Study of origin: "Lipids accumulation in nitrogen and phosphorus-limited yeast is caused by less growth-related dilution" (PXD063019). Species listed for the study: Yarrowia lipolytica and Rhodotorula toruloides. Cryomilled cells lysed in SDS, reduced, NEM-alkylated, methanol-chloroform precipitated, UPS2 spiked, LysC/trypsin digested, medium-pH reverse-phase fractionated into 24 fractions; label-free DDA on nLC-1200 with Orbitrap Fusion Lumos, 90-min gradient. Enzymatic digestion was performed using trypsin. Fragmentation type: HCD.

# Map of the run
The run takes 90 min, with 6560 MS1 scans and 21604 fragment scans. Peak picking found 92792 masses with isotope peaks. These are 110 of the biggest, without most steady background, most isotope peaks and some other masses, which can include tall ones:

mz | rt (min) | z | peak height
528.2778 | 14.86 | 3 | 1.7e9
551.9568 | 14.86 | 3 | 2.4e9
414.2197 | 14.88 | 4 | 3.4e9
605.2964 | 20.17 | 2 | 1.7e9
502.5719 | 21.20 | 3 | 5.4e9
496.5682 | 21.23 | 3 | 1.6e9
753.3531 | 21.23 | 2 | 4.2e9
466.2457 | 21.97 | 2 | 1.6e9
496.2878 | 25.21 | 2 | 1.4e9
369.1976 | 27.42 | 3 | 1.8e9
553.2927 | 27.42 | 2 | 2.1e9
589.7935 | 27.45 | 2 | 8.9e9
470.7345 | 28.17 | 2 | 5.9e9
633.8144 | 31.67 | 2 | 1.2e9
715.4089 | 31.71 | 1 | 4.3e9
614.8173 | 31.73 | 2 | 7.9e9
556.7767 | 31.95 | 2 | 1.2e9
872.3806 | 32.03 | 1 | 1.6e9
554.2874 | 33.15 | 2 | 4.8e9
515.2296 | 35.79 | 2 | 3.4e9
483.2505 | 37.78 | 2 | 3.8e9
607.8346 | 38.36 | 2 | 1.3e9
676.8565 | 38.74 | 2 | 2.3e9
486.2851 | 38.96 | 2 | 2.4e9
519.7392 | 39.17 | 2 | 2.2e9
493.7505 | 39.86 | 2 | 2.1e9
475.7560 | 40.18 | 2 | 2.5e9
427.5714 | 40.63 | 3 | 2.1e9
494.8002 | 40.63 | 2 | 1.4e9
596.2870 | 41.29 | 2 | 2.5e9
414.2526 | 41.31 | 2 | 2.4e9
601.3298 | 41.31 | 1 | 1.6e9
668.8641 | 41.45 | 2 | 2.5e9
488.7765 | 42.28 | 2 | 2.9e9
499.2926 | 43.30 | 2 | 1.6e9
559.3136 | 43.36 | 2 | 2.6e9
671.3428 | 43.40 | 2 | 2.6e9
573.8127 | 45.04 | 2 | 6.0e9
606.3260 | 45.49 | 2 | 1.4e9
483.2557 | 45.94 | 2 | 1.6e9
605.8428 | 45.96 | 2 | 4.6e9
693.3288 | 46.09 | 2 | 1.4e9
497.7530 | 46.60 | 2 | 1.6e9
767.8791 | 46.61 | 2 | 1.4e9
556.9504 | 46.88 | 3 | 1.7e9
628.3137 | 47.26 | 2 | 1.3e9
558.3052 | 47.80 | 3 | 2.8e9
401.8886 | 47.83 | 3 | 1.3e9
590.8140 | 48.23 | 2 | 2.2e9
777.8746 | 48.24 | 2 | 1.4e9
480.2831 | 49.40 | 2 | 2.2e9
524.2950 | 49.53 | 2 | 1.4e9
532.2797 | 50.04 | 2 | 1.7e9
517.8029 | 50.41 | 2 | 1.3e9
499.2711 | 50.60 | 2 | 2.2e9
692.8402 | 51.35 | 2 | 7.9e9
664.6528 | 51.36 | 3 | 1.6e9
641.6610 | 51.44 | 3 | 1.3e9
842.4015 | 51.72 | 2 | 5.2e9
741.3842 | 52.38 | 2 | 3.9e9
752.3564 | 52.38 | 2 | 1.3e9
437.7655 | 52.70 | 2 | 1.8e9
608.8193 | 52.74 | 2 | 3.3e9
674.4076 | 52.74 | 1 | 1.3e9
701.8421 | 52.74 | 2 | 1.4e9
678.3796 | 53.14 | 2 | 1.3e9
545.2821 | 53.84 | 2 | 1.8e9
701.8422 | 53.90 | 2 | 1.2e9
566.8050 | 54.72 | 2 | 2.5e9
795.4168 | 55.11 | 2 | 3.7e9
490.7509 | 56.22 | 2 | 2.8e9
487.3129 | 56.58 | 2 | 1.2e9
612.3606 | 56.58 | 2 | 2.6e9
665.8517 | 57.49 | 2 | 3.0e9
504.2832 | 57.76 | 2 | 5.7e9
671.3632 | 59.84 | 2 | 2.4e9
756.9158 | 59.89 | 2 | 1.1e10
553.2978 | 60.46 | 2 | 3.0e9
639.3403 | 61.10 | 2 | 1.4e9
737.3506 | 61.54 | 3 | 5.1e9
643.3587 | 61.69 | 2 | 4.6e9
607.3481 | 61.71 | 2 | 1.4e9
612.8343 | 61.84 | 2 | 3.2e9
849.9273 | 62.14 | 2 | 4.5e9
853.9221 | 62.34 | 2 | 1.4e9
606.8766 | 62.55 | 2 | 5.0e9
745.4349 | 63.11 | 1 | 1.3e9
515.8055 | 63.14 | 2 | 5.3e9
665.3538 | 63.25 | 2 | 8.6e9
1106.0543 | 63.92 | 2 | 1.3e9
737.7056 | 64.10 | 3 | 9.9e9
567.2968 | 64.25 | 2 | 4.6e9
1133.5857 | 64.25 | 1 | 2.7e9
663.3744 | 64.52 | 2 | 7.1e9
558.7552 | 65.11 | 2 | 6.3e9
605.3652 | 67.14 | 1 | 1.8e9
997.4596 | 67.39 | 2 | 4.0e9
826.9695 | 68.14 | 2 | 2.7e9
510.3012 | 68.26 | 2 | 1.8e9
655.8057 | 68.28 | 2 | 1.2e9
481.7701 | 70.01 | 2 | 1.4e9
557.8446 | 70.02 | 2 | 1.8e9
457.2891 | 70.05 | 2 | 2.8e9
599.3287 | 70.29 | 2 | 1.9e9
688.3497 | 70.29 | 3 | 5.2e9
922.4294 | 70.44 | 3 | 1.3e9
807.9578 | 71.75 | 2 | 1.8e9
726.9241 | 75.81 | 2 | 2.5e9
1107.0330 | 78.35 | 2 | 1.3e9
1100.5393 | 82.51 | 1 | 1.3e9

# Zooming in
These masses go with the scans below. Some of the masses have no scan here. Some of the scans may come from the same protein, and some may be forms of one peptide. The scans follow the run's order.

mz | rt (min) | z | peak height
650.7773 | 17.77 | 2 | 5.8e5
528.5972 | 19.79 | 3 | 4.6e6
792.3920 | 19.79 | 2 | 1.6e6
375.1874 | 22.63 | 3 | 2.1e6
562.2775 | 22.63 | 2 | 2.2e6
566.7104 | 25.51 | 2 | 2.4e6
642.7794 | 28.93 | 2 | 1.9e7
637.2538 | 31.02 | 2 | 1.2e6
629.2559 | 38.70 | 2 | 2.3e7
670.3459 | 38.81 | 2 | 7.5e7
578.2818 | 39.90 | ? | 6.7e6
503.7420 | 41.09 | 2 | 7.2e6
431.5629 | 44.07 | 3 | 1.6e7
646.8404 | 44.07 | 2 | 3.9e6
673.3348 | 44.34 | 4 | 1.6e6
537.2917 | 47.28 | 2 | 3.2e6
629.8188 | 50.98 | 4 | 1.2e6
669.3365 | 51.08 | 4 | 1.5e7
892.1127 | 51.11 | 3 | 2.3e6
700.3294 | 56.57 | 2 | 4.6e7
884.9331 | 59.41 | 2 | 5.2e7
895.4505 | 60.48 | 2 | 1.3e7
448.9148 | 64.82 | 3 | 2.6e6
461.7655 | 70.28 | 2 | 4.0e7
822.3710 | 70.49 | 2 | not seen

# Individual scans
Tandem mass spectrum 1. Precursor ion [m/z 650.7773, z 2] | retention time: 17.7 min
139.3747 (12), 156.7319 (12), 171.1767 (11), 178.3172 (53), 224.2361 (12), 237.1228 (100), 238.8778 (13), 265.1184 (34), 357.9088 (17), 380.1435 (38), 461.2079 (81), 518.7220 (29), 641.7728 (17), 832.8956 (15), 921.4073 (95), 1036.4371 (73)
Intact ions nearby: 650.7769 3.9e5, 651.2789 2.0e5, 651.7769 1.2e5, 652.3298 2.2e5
Fragment ions: [(921.4073, "y8"), (461.2079, "y8^2"), (1036.4371, "y9"), (518.7220, "y9^2"), (265.1184, "b2"), (380.1435, "b3"), (237.1228, "a2"), (641.7728, "prec-H2O^2")]
Ranked matches:
1. TYDPSESM[Oxidation]AQR - 0.60
2. none of these - 0.40

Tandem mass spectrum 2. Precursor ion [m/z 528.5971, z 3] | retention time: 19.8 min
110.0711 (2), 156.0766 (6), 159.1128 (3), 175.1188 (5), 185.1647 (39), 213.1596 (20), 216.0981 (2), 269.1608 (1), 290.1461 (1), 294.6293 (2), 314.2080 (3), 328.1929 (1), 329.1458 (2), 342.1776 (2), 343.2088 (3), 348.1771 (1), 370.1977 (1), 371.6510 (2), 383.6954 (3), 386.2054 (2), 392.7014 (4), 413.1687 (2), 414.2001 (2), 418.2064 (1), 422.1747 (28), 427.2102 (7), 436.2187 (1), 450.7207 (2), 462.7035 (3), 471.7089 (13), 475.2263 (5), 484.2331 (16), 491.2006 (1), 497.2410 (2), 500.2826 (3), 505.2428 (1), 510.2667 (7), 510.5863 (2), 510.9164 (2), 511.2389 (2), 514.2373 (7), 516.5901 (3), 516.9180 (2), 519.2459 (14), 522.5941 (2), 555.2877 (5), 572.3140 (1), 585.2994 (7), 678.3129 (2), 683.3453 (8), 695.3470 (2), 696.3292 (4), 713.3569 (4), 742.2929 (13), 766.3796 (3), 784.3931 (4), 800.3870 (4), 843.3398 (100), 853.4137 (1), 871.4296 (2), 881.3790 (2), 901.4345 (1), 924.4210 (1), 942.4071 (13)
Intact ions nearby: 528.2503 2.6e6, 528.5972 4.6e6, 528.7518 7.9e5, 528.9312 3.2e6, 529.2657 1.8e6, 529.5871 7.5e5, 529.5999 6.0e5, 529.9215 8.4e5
Fragment ions: [(156.0766, "y1"), (269.1608, "y2"), (585.2994, "y5"), (713.3569, "y6"), (800.3870, "y7"), (901.4345, "y8"), (343.2088, "b3"), (555.2877, "b5"), (683.3453, "b6"), (342.1776, "b6^2"), (784.3931, "b7"), (392.7014, "b7^2"), (871.4296, "b8"), (436.2187, "b8^2"), (695.3470, "y6-H2O"), (696.3292, "y6-NH3"), (348.1771, "y6-H2O^2"), (766.3796, "b7-H2O"), (383.6954, "b7-H2O^2"), (853.4137, "b8-H2O"), (427.2102, "b8-H2O^2"), (159.1128, "a2"), (522.5941, "prec-H2O^3"), (110.0711, "H immonium")]
Ranked matches:
1. SVRPDQTSQTNTLH - 0.99

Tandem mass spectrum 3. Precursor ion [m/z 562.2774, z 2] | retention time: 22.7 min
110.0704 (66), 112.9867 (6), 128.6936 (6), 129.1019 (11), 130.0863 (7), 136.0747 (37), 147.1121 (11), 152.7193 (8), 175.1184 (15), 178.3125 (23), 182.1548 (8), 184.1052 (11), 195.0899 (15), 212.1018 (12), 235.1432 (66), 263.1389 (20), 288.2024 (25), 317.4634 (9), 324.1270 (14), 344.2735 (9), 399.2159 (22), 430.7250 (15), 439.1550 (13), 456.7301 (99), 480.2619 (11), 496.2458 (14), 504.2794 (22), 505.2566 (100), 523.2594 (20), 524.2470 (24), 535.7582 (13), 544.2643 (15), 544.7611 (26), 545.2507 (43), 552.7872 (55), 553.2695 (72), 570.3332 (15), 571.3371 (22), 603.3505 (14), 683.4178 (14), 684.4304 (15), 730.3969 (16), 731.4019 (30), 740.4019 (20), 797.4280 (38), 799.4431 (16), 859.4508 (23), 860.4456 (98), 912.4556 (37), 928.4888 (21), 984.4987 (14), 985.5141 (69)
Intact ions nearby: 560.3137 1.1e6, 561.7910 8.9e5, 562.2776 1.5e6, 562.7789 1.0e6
Fragment ions: [(175.1184, "y1"), (288.2024, "y2"), (504.2794, "y4"), (603.3505, "y5"), (740.4019, "y6"), (797.4280, "y7"), (399.2159, "y7^2"), (912.4556, "y8"), (456.7301, "y8^2"), (505.2566, "y9^2"), (212.1018, "b2"), (496.2458, "y9-H2O^2"), (184.1052, "a2"), (553.2695, "prec-H2O^2"), (110.0704, "H immonium")]
Ranked matches:
1. NPDGHVSELR - 0.99

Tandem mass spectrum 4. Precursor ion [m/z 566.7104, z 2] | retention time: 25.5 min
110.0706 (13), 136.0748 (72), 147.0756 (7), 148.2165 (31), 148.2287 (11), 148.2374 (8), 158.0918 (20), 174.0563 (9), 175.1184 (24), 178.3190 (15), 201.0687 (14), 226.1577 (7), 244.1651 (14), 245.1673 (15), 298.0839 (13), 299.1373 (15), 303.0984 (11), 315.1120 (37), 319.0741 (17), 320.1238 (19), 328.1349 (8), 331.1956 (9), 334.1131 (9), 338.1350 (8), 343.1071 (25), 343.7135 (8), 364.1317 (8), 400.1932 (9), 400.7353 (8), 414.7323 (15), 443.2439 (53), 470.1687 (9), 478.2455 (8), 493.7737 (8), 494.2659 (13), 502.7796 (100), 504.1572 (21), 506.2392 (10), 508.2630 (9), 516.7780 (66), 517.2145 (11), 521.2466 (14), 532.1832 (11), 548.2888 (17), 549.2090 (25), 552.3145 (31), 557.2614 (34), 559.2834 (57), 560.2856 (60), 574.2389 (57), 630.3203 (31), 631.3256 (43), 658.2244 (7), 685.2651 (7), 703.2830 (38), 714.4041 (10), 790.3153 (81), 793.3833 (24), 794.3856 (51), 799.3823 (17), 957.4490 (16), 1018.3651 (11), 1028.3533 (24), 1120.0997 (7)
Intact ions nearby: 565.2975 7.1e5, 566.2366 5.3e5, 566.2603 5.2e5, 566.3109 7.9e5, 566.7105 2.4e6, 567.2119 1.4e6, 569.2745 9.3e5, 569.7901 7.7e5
Fragment ions: [(175.1184, "y1"), (517.2145, "y4"), (574.2389, "y5"), (703.2830, "y6"), (790.3153, "y7"), (1018.3651, "y8"), (343.1071, "b2"), (158.0918, "y1-NH3"), (685.2651, "y6-H2O"), (315.1120, "a2")]
Ranked matches:
1. NC[Nethylmaleimide]SEGGC[Nethylmaleimide]GR - 0.99

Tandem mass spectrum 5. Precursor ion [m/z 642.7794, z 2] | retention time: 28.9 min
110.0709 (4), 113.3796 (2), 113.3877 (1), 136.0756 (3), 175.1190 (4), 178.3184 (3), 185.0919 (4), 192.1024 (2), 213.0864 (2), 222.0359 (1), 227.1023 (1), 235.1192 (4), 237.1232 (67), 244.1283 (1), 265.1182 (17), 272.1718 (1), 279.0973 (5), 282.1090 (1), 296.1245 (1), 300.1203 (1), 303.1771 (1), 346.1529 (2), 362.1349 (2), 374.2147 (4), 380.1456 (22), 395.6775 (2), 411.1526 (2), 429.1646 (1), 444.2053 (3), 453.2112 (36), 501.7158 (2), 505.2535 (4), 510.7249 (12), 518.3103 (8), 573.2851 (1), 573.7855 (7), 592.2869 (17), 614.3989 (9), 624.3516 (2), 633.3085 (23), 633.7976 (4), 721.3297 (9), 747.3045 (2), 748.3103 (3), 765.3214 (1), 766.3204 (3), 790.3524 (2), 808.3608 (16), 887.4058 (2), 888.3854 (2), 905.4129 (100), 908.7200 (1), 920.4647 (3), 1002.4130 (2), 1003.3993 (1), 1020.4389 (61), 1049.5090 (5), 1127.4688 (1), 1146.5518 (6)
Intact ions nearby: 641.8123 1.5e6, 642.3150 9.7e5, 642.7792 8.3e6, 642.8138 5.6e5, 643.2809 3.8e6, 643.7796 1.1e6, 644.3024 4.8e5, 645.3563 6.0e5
Fragment ions: [(175.1190, "y1"), (303.1771, "y2"), (374.2147, "y3"), (505.2535, "y4"), (592.2869, "y5"), (721.3297, "y6"), (808.3608, "y7"), (905.4129, "y8"), (453.2112, "y8^2"), (1020.4389, "y9"), (510.7249, "y9^2"), (265.1182, "b2"), (380.1456, "b3"), (790.3524, "y7-H2O"), (395.6775, "y7-H2O^2"), (887.4058, "y8-H2O"), (888.3854, "y8-NH3"), (444.2053, "y8-H2O^2"), (501.7158, "y9-H2O^2"), (362.1349, "b3-H2O"), (237.1232, "a2"), (185.0919, "PS internal"), (213.0864, "DP internal"), (279.0973, "YD internal"), (282.1090, "DPS-H2O internal"), (300.1203, "DPS internal"), (429.1646, "DPSE internal"), (136.0756, "Y immonium")]
Ranked matches:
1. TYDPSESMAQR - 0.99

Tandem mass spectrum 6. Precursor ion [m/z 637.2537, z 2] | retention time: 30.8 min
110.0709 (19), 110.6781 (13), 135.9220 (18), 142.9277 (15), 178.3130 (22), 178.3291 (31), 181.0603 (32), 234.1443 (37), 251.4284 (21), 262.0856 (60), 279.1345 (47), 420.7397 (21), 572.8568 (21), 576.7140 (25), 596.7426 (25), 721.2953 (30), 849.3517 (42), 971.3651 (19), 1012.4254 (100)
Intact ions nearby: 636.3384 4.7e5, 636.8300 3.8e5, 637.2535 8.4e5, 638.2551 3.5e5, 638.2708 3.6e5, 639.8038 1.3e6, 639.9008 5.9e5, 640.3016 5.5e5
Fragment ions: [(234.1443, "y2"), (721.2953, "y5"), (849.3517, "y6"), (1012.4254, "y7"), (262.0856, "b2")]
Ranked matches:
1. NM[Oxidation]YQC[Nethylmaleimide]QMSK - 0.99

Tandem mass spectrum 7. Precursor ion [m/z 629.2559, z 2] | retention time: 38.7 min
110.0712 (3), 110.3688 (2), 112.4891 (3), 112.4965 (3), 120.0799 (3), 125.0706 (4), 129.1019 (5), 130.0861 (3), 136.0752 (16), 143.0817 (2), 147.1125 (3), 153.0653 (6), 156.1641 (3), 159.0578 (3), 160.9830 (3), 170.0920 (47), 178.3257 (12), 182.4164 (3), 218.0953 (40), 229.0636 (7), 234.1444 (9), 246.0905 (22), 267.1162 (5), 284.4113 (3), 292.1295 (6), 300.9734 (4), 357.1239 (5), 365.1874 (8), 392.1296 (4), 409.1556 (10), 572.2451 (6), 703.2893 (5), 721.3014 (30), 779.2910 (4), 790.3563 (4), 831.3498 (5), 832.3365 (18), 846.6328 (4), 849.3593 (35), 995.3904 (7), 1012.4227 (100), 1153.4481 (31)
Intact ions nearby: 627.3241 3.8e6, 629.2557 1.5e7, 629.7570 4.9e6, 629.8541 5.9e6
Against scan 6, the neutral mass is about 16.00 Da lighter. Recurring here: that scan's y2, y5, y6 and y7. Moved by the same mass: scan 6's b2 to 246.0905.
Fragment ions: [(147.1125, "y1"), (234.1444, "y2"), (365.1874, "y3"), (721.3014, "y5"), (849.3593, "y6"), (1012.4227, "y7"), (246.0905, "b2"), (409.1556, "b3"), (129.1019, "y1-H2O"), (130.0861, "y1-NH3"), (703.2893, "y5-H2O"), (831.3498, "y6-H2O"), (832.3365, "y6-NH3"), (995.3904, "y7-NH3"), (229.0636, "b2-NH3"), (392.1296, "b3-NH3"), (218.0953, "a2"), (292.1295, "YQ internal"), (357.1239, "QC[Nethylmaleimide] internal"), (136.0752, "Y immonium")]
Ranked matches:
1. NMYQC[Nethylmaleimide]QMSK - 0.99

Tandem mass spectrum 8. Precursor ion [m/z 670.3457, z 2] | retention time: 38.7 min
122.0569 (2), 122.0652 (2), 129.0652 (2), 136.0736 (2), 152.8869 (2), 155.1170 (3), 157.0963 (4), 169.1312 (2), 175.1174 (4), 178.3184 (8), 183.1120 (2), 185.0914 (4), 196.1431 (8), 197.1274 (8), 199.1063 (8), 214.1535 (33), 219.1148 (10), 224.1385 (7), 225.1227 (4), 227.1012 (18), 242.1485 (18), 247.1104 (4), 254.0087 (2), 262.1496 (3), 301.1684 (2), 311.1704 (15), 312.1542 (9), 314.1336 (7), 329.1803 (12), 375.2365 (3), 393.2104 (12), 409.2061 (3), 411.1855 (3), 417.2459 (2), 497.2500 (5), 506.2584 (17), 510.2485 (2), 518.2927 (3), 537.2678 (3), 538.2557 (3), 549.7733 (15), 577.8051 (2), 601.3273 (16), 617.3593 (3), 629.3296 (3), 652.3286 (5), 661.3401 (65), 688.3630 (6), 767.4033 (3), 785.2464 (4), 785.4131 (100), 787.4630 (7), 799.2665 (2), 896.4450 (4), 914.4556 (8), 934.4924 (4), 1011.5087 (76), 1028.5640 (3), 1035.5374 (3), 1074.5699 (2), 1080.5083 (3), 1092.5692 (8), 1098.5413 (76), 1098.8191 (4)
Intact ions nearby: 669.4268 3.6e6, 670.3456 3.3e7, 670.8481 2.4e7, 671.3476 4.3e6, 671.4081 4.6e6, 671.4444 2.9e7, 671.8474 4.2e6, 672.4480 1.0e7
Fragment ions: [(175.1174, "y1"), (262.1496, "y2"), (375.2365, "y3"), (601.3273, "y5"), (688.3630, "y6"), (785.4131, "y7"), (393.2104, "y7^2"), (914.4556, "y8"), (1011.5087, "y9"), (506.2584, "y9^2"), (1098.5413, "y10"), (549.7733, "y10^2"), (242.1485, "b2"), (329.1803, "b3"), (652.3286, "b6"), (767.4033, "y7-H2O"), (896.4450, "y8-H2O"), (497.2500, "y9-H2O^2"), (224.1385, "b2-H2O"), (225.1227, "b2-NH3"), (311.1704, "b3-H2O"), (312.1542, "b3-NH3"), (409.2061, "b4-NH3"), (537.2678, "b5-H2O"), (214.1535, "a2"), (661.3401, "prec-H2O^2"), (157.0963, "SP-CO internal"), (185.0914, "SP internal"), (199.1063, "PE-CO internal"), (227.1012, "PE internal"), (314.1336, "SPE internal"), (411.1855, "SPEP internal")]
Ranked matches:
1. QISPEPSPELSR - 0.99

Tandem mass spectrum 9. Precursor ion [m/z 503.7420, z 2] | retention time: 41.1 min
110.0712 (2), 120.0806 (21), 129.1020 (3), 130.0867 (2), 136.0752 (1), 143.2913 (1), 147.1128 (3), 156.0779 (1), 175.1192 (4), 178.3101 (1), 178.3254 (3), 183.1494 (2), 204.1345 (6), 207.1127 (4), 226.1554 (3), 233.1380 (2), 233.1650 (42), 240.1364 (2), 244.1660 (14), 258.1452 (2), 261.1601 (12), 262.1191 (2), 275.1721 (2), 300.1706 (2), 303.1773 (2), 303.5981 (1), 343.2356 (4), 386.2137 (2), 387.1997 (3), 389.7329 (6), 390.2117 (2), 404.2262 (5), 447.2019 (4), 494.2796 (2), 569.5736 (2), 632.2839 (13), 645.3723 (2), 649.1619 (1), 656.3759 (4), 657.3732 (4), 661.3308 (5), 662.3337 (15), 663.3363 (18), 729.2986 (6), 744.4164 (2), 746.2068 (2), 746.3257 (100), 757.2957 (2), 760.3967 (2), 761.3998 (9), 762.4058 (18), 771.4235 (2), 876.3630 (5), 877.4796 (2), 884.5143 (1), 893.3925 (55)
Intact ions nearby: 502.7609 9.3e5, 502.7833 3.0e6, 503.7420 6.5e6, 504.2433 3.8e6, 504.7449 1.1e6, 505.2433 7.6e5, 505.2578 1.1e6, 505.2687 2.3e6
Fragment ions: [(175.1192, "y1"), (303.1773, "y2"), (404.2262, "y3"), (632.2839, "y4"), (746.3257, "y5"), (893.3925, "y6"), (447.2019, "y6^2"), (261.1601, "b2"), (386.2137, "y3-H2O"), (387.1997, "y3-NH3"), (729.2986, "y5-NH3"), (876.3630, "y6-NH3"), (233.1650, "a2"), (262.1191, "FN internal"), (120.0806, "F immonium")]
Ranked matches:
1. IFNC[Nethylmaleimide]TQR - 0.99

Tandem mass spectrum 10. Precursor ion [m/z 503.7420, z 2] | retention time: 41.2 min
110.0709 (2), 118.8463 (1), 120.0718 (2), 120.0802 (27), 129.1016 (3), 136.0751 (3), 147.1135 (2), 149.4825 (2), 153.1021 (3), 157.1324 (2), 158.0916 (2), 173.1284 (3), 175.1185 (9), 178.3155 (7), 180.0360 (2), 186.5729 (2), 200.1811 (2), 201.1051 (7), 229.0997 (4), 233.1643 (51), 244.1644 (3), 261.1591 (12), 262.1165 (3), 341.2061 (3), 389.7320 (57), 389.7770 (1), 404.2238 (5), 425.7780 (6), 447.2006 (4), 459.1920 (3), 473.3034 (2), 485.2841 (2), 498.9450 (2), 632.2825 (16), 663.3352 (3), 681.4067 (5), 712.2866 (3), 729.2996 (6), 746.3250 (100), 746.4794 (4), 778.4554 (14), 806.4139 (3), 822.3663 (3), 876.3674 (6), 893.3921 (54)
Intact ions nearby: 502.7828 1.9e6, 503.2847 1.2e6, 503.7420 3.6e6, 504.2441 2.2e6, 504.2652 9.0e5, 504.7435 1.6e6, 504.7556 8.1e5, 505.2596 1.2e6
Same precursor as scan 9 and at about the same time. Recurring here: that scan's b2, y1, y3, y4, y5, y6 and y6^2.
Fragment ions: [(175.1185, "y1"), (404.2238, "y3"), (632.2825, "y4"), (746.3250, "y5"), (893.3921, "y6"), (447.2006, "y6^2"), (261.1591, "b2"), (158.0916, "y1-NH3"), (729.2996, "y5-NH3"), (876.3674, "y6-NH3"), (233.1643, "a2"), (262.1165, "FN internal"), (120.0802, "F immonium")]
Ranked matches:
1. IFNC[Nethylmaleimide]TQR - 0.99

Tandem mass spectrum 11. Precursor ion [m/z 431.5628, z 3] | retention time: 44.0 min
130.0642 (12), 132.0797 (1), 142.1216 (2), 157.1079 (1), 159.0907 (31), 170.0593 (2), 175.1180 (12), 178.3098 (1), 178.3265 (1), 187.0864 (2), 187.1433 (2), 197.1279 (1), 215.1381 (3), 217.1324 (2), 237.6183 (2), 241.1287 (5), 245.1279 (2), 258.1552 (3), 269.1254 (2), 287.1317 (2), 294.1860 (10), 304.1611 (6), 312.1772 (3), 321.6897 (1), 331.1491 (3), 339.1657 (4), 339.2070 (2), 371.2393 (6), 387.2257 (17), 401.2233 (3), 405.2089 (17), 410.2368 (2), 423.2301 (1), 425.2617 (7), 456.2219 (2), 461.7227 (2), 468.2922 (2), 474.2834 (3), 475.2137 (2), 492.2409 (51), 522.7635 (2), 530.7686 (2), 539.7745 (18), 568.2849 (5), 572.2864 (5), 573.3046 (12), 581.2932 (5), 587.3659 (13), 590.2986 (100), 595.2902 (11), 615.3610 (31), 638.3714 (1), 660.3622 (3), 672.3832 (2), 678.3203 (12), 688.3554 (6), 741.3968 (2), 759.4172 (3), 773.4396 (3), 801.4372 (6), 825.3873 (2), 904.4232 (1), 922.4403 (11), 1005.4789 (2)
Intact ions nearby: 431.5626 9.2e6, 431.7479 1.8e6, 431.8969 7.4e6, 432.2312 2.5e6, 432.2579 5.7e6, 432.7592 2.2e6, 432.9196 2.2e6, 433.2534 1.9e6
Fragment ions: [(175.1180, "y1"), (304.1611, "y2"), (405.2089, "y3"), (492.2409, "y4"), (678.3203, "y5"), (825.3873, "y6"), (922.4403, "y7"), (461.7227, "y7^2"), (539.7745, "y8^2"), (590.2986, "y9^2"), (215.1381, "b2"), (371.2393, "b3"), (468.2922, "b4"), (615.3610, "b5"), (801.4372, "b6"), (401.2233, "b6^2"), (157.1079, "y1-H2O"), (287.1317, "y2-NH3"), (475.2137, "y4-NH3"), (237.6183, "y4-H2O^2"), (331.1491, "y5-NH3^2"), (904.4232, "y7-H2O"), (530.7686, "y8-H2O^2"), (581.2932, "y9-H2O^2"), (197.1279, "b2-H2O"), (187.1433, "a2"), (587.3659, "a5"), (773.4396, "a6"), (217.1324, "PF-CO internal"), (245.1279, "PF internal"), (258.1552, "TR internal"), (159.0907, "W immonium")]
Ranked matches:
1. LTRPFWSTER - 0.99

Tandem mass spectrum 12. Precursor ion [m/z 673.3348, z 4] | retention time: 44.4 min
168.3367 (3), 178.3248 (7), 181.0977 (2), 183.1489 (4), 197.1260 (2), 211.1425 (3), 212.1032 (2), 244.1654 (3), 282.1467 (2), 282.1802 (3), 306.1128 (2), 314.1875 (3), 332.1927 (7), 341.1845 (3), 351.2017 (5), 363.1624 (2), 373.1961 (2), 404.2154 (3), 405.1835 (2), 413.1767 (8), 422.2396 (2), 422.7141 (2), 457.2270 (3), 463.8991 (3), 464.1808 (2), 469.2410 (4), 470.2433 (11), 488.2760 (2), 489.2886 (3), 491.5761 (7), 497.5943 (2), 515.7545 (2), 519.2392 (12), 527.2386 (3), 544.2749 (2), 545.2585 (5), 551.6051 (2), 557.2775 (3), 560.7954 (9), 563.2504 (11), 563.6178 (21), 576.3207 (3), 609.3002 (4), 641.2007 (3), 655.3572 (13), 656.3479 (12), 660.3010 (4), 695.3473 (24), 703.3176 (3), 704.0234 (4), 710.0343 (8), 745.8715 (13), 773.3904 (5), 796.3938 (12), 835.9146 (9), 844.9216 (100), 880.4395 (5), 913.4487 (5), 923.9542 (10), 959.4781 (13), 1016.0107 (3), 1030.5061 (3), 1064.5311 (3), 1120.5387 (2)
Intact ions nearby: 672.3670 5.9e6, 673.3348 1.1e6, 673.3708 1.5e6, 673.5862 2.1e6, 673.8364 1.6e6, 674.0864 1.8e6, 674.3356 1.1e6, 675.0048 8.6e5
Fragment ions: [(560.7954, "y9^2"), (695.3473, "y12^2"), (463.8991, "y12^3"), (745.8715, "y13^2"), (796.3938, "y14^2"), (844.9216, "y15^2"), (563.6178, "y15^3"), (880.4395, "y16^2"), (923.9542, "y17^2"), (959.4781, "y18^2"), (1016.0107, "y19^2"), (1064.5311, "y20^2"), (710.0343, "y20^3"), (464.1808, "b5"), (563.2504, "b6"), (660.3010, "b7"), (773.3904, "b8"), (609.3002, "y10-H2O^2"), (835.9146, "y15-H2O^2"), (913.4487, "b10-H2O"), (183.1489, "PI-CO internal"), (211.1425, "PI internal"), (282.1802, "PIA internal"), (306.1128, "SM[Oxidation]A internal"), (405.1835, "SM[Oxidation]AV internal")]
Ranked matches:
1. ASSM[Oxidation]AVPIASAPTTPGDHEERPPLSR - 0.90

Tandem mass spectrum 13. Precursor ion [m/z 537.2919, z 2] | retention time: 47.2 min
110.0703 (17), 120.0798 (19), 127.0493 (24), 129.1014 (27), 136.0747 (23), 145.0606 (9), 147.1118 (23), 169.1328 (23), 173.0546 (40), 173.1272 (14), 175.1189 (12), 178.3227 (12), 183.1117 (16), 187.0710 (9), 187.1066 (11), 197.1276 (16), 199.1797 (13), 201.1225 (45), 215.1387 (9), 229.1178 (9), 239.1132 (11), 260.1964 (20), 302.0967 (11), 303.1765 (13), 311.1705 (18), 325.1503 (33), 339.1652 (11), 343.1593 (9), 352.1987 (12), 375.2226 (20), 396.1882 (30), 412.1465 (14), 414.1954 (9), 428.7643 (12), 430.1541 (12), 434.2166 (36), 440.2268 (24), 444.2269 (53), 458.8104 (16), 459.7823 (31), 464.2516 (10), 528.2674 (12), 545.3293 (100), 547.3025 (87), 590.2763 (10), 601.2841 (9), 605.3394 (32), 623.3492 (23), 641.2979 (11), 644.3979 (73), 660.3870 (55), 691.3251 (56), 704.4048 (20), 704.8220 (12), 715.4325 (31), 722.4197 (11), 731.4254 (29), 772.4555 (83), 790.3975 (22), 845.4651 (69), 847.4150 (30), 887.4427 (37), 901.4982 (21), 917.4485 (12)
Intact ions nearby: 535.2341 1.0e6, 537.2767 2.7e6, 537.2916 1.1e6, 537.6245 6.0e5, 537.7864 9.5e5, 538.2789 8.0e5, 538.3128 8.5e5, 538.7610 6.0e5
Fragment ions: [(175.1189, "y1"), (303.1765, "y2"), (434.2166, "y3"), (547.3025, "y4"), (660.3870, "y5"), (731.4254, "y6"), (845.4651, "y7"), (229.1178, "b2"), (343.1593, "b3"), (414.1954, "b4"), (464.2516, "y8-NH3^2"), (325.1503, "b3-H2O"), (396.1882, "b4-H2O"), (201.1225, "a2")]
Ranked matches:
1. EVNAILMQR - 0.99
Looks chimeric with: GDEGAVGLDLK, charge 2, m/z 537.28; its peaks: y1 147.1118, b2 173.0546, y2 260.1964, b3 302.0967, y3 375.2226, b5 430.1541, y5 545.3293, y6 644.3979, y7 715.4325, y8 772.4555, y9 901.4982

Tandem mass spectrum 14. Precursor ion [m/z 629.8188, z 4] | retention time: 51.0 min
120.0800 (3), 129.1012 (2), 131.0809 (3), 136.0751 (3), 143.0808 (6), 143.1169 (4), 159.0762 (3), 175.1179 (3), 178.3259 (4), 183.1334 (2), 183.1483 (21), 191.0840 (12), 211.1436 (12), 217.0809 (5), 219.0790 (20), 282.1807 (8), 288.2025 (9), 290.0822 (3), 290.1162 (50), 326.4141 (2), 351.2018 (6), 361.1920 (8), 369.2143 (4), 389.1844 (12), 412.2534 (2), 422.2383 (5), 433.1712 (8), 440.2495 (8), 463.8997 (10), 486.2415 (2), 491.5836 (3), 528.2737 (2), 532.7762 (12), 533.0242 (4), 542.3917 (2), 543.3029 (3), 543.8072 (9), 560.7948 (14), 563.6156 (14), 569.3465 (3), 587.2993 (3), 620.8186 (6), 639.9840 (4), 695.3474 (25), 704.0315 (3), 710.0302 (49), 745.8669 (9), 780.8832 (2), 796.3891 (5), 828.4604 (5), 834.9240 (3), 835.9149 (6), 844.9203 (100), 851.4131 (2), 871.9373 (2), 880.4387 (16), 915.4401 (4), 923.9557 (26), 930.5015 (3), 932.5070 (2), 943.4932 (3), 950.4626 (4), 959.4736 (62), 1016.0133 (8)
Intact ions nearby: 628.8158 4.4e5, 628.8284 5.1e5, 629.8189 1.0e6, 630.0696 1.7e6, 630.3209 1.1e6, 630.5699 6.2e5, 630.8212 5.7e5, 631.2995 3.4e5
Against scan 12, the neutral mass is about 174.06 Da lighter. Shared peaks include scan 12's y14^2, y15^2, y15^3, y16^2, y17^2, y18^2, y19^2 and y20^3. Shifted by that mass: that scan's b5 to 290.1162 (b3 here), b6 to 389.1844 (b4 here), b7 to 486.2415 (b5 here).
Fragment ions: [(175.1179, "y1"), (560.7948, "y9^2"), (695.3474, "y12^2"), (463.8997, "y12^3"), (745.8669, "y13^2"), (796.3891, "y14^2"), (844.9203, "y15^2"), (563.6156, "y15^3"), (880.4387, "y16^2"), (587.2993, "y16^3"), (923.9557, "y17^2"), (959.4736, "y18^2"), (639.9840, "y18^3"), (1016.0133, "y19^2"), (710.0302, "y20^3"), (219.0790, "b2"), (290.1162, "b3"), (389.1844, "b4"), (486.2415, "b5"), (835.9149, "y15-H2O^2"), (915.4401, "y17-NH3^2"), (950.4626, "y18-H2O^2"), (191.0840, "a2"), (361.1920, "a4"), (131.0809, "AS-CO internal"), (159.0762, "AS internal"), (183.1483, "PI-CO internal"), (211.1436, "PI internal"), (282.1807, "PIA internal"), (369.2143, "PIAS internal"), (440.2495, "PIASA internal")]
Ranked matches:
1. SMAVPIASAPTTPGDHEERPPLSR - 0.99

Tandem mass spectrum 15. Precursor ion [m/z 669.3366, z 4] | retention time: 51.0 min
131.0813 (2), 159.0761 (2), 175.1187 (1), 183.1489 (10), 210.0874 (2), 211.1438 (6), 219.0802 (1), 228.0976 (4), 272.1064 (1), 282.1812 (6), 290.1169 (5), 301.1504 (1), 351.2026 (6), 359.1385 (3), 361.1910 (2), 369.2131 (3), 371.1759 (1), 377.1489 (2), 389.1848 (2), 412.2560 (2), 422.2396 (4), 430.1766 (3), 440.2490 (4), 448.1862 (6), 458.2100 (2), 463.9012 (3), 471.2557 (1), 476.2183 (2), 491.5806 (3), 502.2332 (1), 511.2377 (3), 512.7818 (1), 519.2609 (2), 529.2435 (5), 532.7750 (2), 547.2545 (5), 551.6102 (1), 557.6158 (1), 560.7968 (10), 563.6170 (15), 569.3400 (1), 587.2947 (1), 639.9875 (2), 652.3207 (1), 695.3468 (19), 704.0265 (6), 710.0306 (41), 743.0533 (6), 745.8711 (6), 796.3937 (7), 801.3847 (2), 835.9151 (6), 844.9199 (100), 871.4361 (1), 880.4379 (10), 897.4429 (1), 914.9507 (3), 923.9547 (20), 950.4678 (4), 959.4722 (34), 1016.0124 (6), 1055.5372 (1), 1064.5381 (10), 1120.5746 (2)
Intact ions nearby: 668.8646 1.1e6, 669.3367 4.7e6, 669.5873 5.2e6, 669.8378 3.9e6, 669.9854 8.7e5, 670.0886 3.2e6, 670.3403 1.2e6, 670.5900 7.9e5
Against scan 12, this peptide measures about 15.99 Da lighter. Shared peaks include that scan's y15^2, y15^3, y16^2, y17^2, y18^2, y19^2, y20^2 and y20^3. Moved by the same mass: scan 12's b5 to 448.1862, b6 to 547.2545.
Fragment ions: [(175.1187, "y1"), (569.3400, "y5"), (1120.5746, "y9"), (560.7968, "y9^2"), (695.3468, "y12^2"), (463.9012, "y12^3"), (745.8711, "y13^2"), (796.3937, "y14^2"), (844.9199, "y15^2"), (563.6170, "y15^3"), (880.4379, "y16^2"), (587.2947, "y16^3"), (923.9547, "y17^2"), (959.4722, "y18^2"), (639.9875, "y18^3"), (1016.0124, "y19^2"), (1064.5381, "y20^2"), (710.0306, "y20^3"), (743.0533, "y21^3"), (159.0761, "b2"), (377.1489, "b4"), (448.1862, "b5"), (547.2545, "b6"), (835.9151, "y15-H2O^2"), (871.4361, "y16-H2O^2"), (914.9507, "y17-H2O^2"), (950.4678, "y18-H2O^2"), (1055.5372, "y20-H2O^2"), (228.0976, "b3-H2O"), (359.1385, "b4-H2O"), (430.1766, "b5-H2O"), (529.2435, "b6-H2O"), (897.4429, "b10-H2O"), (131.0813, "a2"), (519.2609, "a6"), (183.1489, "PI-CO internal"), (211.1438, "PI internal"), (219.0802, "SM internal"), (272.1064, "SMA-H2O internal"), (282.1812, "PIA internal"), (290.1169, "SMA internal"), (369.2131, "PIAS internal"), (389.1848, "SMAV internal"), (440.2490, "PIASA internal")]
Ranked matches:
1. ASSMAVPIASAPTTPGDHEERPPLSR - 0.98

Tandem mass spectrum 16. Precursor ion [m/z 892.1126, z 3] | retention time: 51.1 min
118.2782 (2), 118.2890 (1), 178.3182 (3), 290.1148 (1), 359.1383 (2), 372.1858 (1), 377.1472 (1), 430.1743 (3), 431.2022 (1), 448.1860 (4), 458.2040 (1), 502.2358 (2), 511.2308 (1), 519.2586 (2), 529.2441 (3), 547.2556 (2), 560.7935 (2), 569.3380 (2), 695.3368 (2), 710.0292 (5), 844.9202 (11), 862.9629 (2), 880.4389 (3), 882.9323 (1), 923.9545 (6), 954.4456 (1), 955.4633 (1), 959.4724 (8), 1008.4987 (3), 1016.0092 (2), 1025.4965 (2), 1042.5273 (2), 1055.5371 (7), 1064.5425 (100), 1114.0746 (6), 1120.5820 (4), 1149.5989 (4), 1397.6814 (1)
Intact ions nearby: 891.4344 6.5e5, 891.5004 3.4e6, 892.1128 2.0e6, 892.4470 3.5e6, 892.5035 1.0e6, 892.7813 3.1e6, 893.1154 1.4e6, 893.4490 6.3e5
The same neutral mass as scan 15, in a different charge state and at about the same time. Shared peaks include scan 15's y9^2, y12^2, y15^2, y16^2, y17^2, y18^2, y19^2 and y20^2.
Fragment ions: [(569.3380, "y5"), (1120.5820, "y9"), (560.7935, "y9^2"), (695.3368, "y12^2"), (844.9202, "y15^2"), (880.4389, "y16^2"), (923.9545, "y17^2"), (959.4724, "y18^2"), (1016.0092, "y19^2"), (1064.5425, "y20^2"), (1114.0746, "y21^2"), (1149.5989, "y22^2"), (377.1472, "b4"), (448.1860, "b5"), (547.2556, "b6"), (1055.5371, "y20-H2O^2"), (359.1383, "b4-H2O"), (430.1743, "b5-H2O"), (529.2441, "b6-H2O"), (519.2586, "a6"), (290.1148, "SMA internal")]
Ranked matches:
1. ASSMAVPIASAPTTPGDHEERPPLSR - 0.90

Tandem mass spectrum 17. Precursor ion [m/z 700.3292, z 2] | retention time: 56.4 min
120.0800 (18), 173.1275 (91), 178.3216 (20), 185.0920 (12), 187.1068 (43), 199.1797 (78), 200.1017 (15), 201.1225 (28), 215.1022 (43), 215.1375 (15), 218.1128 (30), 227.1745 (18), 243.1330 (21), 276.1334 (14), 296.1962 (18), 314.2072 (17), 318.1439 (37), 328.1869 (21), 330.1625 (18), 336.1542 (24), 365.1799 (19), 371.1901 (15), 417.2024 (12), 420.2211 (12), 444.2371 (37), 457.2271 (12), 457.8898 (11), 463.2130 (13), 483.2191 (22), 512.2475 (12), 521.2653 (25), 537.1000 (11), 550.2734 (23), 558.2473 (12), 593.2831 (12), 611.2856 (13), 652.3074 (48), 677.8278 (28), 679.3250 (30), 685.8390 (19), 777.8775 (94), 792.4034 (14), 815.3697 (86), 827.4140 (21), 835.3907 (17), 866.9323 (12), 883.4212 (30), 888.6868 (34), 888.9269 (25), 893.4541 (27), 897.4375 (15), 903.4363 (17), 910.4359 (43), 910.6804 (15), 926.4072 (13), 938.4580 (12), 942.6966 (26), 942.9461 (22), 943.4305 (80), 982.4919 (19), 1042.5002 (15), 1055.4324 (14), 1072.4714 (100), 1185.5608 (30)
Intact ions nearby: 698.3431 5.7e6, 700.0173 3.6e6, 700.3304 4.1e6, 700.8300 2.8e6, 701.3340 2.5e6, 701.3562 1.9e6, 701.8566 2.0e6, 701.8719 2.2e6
Fragment ions: [(420.2211, "y4"), (521.2653, "y5"), (652.3074, "y6"), (815.3697, "y7"), (943.4305, "y8"), (1072.4714, "y9"), (1185.5608, "y10"), (593.2831, "y10^2"), (215.1022, "b2"), (328.1869, "b3"), (457.2271, "b4"), (318.1439, "y6-NH3^2"), (926.4072, "y8-NH3"), (463.2130, "y8-H2O^2"), (1055.4324, "y9-NH3"), (187.1068, "a2"), (371.1901, "IEQ internal")]
Ranked matches:
1. DVIEQYMTSTGR - 0.99

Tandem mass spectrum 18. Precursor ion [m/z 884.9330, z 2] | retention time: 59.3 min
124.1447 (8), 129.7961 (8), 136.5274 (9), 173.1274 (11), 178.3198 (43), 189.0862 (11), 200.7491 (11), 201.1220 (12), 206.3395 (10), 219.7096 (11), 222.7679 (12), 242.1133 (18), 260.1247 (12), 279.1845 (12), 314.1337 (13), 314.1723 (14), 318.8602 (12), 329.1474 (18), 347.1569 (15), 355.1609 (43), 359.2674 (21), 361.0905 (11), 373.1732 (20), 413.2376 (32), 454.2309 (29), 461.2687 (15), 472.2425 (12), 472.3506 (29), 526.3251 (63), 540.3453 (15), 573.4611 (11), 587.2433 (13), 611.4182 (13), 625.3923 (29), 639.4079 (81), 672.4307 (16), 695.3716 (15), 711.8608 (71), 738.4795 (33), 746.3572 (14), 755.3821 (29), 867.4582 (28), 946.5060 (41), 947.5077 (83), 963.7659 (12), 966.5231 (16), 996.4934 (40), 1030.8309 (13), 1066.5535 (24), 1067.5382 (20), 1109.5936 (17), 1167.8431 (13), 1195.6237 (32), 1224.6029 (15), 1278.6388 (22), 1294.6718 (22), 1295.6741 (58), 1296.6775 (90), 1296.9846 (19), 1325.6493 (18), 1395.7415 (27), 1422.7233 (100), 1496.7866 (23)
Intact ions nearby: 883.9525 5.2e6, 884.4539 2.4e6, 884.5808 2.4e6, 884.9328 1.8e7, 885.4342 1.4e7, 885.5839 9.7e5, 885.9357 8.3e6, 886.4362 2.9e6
Fragment ions: [(461.2687, "y4"), (695.3716, "y6"), (867.4582, "y8"), (996.4934, "y9"), (1109.5936, "y10"), (1224.6029, "y11"), (1325.6493, "y12"), (1422.7233, "y13"), (711.8608, "y13^2"), (755.3821, "y14^2"), (189.0862, "b2"), (260.1247, "b3"), (347.1569, "b4"), (746.3572, "y14-H2O^2"), (242.1133, "b3-H2O"), (329.1474, "b4-H2O"), (314.1337, "PTD internal")]
Ranked matches:
1. TSASPTDIETAYASLNK - 0.99

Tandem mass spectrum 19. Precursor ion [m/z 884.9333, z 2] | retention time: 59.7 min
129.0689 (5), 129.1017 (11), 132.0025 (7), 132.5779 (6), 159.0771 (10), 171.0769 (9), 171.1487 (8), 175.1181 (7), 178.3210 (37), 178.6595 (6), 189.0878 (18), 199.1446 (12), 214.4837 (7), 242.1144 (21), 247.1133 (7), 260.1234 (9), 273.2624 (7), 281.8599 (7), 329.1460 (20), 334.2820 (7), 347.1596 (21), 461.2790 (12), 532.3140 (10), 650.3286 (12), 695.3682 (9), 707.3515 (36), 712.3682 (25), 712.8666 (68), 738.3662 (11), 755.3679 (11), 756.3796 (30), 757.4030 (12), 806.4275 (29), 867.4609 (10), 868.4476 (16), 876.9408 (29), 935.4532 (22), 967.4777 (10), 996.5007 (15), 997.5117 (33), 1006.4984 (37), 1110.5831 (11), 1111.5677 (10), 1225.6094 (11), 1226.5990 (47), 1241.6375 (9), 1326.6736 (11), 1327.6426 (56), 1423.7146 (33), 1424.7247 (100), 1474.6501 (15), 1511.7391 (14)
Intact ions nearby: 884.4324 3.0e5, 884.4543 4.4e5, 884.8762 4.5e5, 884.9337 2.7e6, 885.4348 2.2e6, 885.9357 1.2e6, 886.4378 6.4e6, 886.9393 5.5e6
Same precursor as scan 18 and at about the same time. The peaks in common include scan 18's b2, b3, b4, y4, y6, y8, y9 and y14^2.
Fragment ions: [(461.2790, "y4"), (532.3140, "y5"), (695.3682, "y6"), (867.4609, "y8"), (996.5007, "y9"), (755.3679, "y14^2"), (189.0878, "b2"), (260.1234, "b3"), (347.1596, "b4"), (129.1017, "y1-H2O"), (171.0769, "b2-H2O"), (242.1144, "b3-H2O"), (329.1460, "b4-H2O")]
Ranked matches:
1. TSASPTDIETAYASLNK - 0.99

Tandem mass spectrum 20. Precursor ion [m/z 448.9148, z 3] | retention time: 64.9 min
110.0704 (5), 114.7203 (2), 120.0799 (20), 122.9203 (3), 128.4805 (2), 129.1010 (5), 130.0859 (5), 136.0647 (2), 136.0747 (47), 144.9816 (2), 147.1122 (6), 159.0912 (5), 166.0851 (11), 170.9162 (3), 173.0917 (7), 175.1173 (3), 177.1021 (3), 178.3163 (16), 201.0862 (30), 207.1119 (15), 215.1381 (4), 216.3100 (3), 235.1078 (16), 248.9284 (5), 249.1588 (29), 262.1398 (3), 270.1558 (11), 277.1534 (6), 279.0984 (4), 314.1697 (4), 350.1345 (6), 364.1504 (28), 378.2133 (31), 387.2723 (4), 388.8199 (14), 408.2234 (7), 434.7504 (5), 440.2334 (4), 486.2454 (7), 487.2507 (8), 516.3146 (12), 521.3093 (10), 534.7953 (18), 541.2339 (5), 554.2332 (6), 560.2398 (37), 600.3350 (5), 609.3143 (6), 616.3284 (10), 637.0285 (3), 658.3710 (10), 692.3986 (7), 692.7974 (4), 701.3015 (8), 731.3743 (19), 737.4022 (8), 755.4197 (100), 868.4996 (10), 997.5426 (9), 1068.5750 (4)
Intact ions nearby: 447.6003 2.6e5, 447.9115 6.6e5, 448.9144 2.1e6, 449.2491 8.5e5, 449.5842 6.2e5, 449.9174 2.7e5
Fragment ions: [(147.1122, "y1"), (408.2234, "y3"), (521.3093, "y4"), (658.3710, "y5"), (755.4197, "y6"), (378.2133, "y6^2"), (868.4996, "y7"), (434.7504, "y7^2"), (997.5426, "y8"), (1068.5750, "y9"), (534.7953, "y9^2"), (616.3284, "y10^2"), (277.1534, "b2"), (129.1010, "y1-H2O"), (130.0859, "y1-NH3"), (249.1588, "a2"), (173.0917, "AE-CO internal"), (201.0862, "AE internal"), (207.1119, "YA-CO internal"), (235.1078, "YA internal"), (314.1697, "AEI internal"), (364.1504, "YAE internal"), (609.3143, "PHLNF internal"), (110.0704, "H immonium"), (120.0799, "F immonium"), (136.0747, "Y immonium")]
Ranked matches:
1. IYAEIPHLNFK - 0.99

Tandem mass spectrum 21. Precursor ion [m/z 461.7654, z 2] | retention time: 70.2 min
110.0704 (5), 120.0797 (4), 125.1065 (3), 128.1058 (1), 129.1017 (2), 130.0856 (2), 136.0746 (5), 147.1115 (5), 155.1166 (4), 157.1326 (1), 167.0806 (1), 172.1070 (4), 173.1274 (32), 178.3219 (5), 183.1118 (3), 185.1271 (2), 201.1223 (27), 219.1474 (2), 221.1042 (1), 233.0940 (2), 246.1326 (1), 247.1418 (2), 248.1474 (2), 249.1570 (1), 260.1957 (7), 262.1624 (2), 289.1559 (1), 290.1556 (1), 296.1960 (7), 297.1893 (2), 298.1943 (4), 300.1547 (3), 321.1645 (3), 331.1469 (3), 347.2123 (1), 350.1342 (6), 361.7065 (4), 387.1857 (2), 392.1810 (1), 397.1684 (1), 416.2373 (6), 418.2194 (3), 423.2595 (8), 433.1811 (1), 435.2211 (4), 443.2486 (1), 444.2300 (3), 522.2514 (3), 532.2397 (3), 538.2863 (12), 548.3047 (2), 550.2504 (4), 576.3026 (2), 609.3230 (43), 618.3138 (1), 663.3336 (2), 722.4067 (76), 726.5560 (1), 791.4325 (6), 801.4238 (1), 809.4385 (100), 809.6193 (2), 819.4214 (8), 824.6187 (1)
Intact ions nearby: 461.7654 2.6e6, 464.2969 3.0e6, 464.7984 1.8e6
Fragment ions: [(147.1115, "y1"), (260.1957, "y2"), (423.2595, "y3"), (538.2863, "y4"), (609.3230, "y5"), (722.4067, "y6"), (361.7065, "y6^2"), (809.4385, "y7"), (201.1223, "b2"), (663.3336, "b6"), (129.1017, "y1-H2O"), (130.0856, "y1-NH3"), (791.4325, "y7-H2O"), (183.1118, "b2-H2O"), (296.1960, "b3-H2O"), (173.1274, "a2"), (157.1326, "LA-CO internal"), (185.1271, "LA internal"), (300.1547, "LAD internal"), (350.1342, "ADY internal"), (387.1857, "SLAD internal"), (392.1810, "DYL internal"), (136.0746, "Y immonium")]
Ranked matches:
1. LSLADYLK - 0.99

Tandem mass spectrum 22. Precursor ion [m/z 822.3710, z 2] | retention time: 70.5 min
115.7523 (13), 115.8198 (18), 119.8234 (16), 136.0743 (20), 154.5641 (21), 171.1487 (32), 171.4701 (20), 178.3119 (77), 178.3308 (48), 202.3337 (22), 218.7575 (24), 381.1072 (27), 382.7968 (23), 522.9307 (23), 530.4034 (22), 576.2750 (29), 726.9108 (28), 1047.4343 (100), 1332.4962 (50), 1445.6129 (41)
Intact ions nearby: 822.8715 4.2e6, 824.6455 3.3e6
Fragment ions: [(1047.4343, "y8"), (1332.4962, "y10"), (1445.6129, "y11"), (171.1487, "a2")]
Ranked matches:
1. VVLGC[Nethylmaleimide]PEDWTDER - 0.80
2. none of these - 0.20

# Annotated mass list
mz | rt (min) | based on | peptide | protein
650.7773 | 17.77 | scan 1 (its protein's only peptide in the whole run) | TYDPSESM[Oxidation]AQR (uncertain) | Pre-rRNA-processing protein RIX1 (A0A0K3CJB4), if the peptide is right (rests on one peptide)
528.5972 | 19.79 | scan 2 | SVRPDQTSQTNTLH | DNA-directed RNA polymerase subunit beta (A0A0K3CA30)
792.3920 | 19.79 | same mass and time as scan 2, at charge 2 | SVRPDQTSQTNTLH | DNA-directed RNA polymerase subunit beta (A0A0K3CA30)
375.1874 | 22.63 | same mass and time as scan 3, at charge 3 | NPDGHVSELR | BY PROTMAP: gi|472586646|gb|EMS24165.1| arrestin/PY protein 1 [Rhodosporidium toruloides NP11] gi|647398058|emb|CDR41665.1| RHTO0S06e03994g1_1 [Rhodosporidium toruloides] (A0A0K3CFP9)
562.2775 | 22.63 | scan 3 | NPDGHVSELR | BY PROTMAP: gi|472586646|gb|EMS24165.1| arrestin/PY protein 1 [Rhodosporidium toruloides NP11] gi|647398058|emb|CDR41665.1| RHTO0S06e03994g1_1 [Rhodosporidium toruloides] (A0A0K3CFP9)
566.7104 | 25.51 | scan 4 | NC[Nethylmaleimide]SEGGC[Nethylmaleimide]GR | Deoxycytidylate deaminase (A0A0K3C7M0)
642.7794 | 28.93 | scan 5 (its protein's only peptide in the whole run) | TYDPSESMAQR | Pre-rRNA-processing protein RIX1 (A0A0K3CJB4) (rests on one peptide)
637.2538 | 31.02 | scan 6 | NM[Oxidation]YQC[Nethylmaleimide]QMSK | DNA-directed RNA polymerase subunit beta (A0A0K3CA30)
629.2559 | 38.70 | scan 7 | NMYQC[Nethylmaleimide]QMSK | DNA-directed RNA polymerase subunit beta (A0A0K3CA30)
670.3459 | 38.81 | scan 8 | QISPEPSPELSR | Deoxycytidylate deaminase (A0A0K3C7M0)
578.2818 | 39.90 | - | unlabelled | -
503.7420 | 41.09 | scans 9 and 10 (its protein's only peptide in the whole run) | IFNC[Nethylmaleimide]TQR | Glutathione S-transferase 3, mitochondrial (A0A0K3CLT2) (rests on one peptide)
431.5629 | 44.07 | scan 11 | LTRPFWSTER | FGENESH: predicted gene_8.483 protein (A0A0K3CJD2)
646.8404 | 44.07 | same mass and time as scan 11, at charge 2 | LTRPFWSTER | FGENESH: predicted gene_8.483 protein (A0A0K3CJD2)
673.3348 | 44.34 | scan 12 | ASSM[Oxidation]AVPIASAPTTPGDHEERPPLSR | BY PROTMAP: gi|472586646|gb|EMS24165.1| arrestin/PY protein 1 [Rhodosporidium toruloides NP11] gi|647398058|emb|CDR41665.1| RHTO0S06e03994g1_1 [Rhodosporidium toruloides] (A0A0K3CFP9)
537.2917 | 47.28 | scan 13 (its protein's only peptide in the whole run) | EVNAILMQR | RPS4 (rests on one peptide)
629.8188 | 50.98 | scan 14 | SMAVPIASAPTTPGDHEERPPLSR | BY PROTMAP: gi|472586646|gb|EMS24165.1| arrestin/PY protein 1 [Rhodosporidium toruloides NP11] gi|647398058|emb|CDR41665.1| RHTO0S06e03994g1_1 [Rhodosporidium toruloides] (A0A0K3CFP9)
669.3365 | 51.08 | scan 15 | ASSMAVPIASAPTTPGDHEERPPLSR | BY PROTMAP: gi|472586646|gb|EMS24165.1| arrestin/PY protein 1 [Rhodosporidium toruloides NP11] gi|647398058|emb|CDR41665.1| RHTO0S06e03994g1_1 [Rhodosporidium toruloides] (A0A0K3CFP9)
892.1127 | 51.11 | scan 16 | ASSMAVPIASAPTTPGDHEERPPLSR | BY PROTMAP: gi|472586646|gb|EMS24165.1| arrestin/PY protein 1 [Rhodosporidium toruloides NP11] gi|647398058|emb|CDR41665.1| RHTO0S06e03994g1_1 [Rhodosporidium toruloides] (A0A0K3CFP9)
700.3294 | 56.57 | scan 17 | DVIEQYMTSTGR | Urea carboxylase (A0A2T0A1U7)
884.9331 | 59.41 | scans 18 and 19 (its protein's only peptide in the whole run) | TSASPTDIETAYASLNK | Ribonuclease H (A0A0K3C651) (rests on one peptide)
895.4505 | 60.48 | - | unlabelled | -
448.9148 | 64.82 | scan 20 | IYAEIPHLNFK | Urea carboxylase (A0A2T0A1U7)
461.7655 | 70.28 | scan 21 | LSLADYLK | FGENESH: predicted gene_8.483 protein (A0A0K3CJD2)
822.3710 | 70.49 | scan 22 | VVLGC[Nethylmaleimide]PEDWTDER (uncertain) | DNA-directed RNA polymerase subunit beta (A0A0K3CA30), if the peptide is right

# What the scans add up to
- Scans 2, 6 and 7: 2 peptides of DNA-directed RNA polymerase subunit beta (FGENESH: predicted gene_2.542, A0A0K3CA30). These scans cover residues 256-269 and 729-737 of its 1235 residues. Scan 22 may belong here too.
- Scans 3, 12, 14, 15 and 16: 3 peptides of BY PROTMAP: gi|472586646|gb|EMS24165.1| arrestin/PY protein 1 [Rhodosporidium toruloides NP11] gi|647398058|emb|CDR41665.1| RHTO0S06e03994g1_1 [Rhodosporidium toruloides] (FGENESH: predicted gene_3.343, A0A0K3CFP9). These scans cover residues 394-403 and 611-636 of its 915 residues.
- Scans 4 and 8: 2 peptides of Deoxycytidylate deaminase (FGENESH: predicted gene_1.679, A0A0K3C7M0). These scans cover residues 635-646 and 755-763 of its 889 residues.
- Scans 11 and 21: 2 peptides of FGENESH: predicted gene_8.483 protein (FGENESH: predicted gene_8.483, A0A0K3CJD2). These scans cover residues 253-260 and 714-723 of its 747 residues.
- Scans 17 and 20: 2 peptides of Urea carboxylase (AAT19DRAFT_9326, A0A2T0A1U7). These scans cover residues 346-356 and 932-943 of its 1239 residues.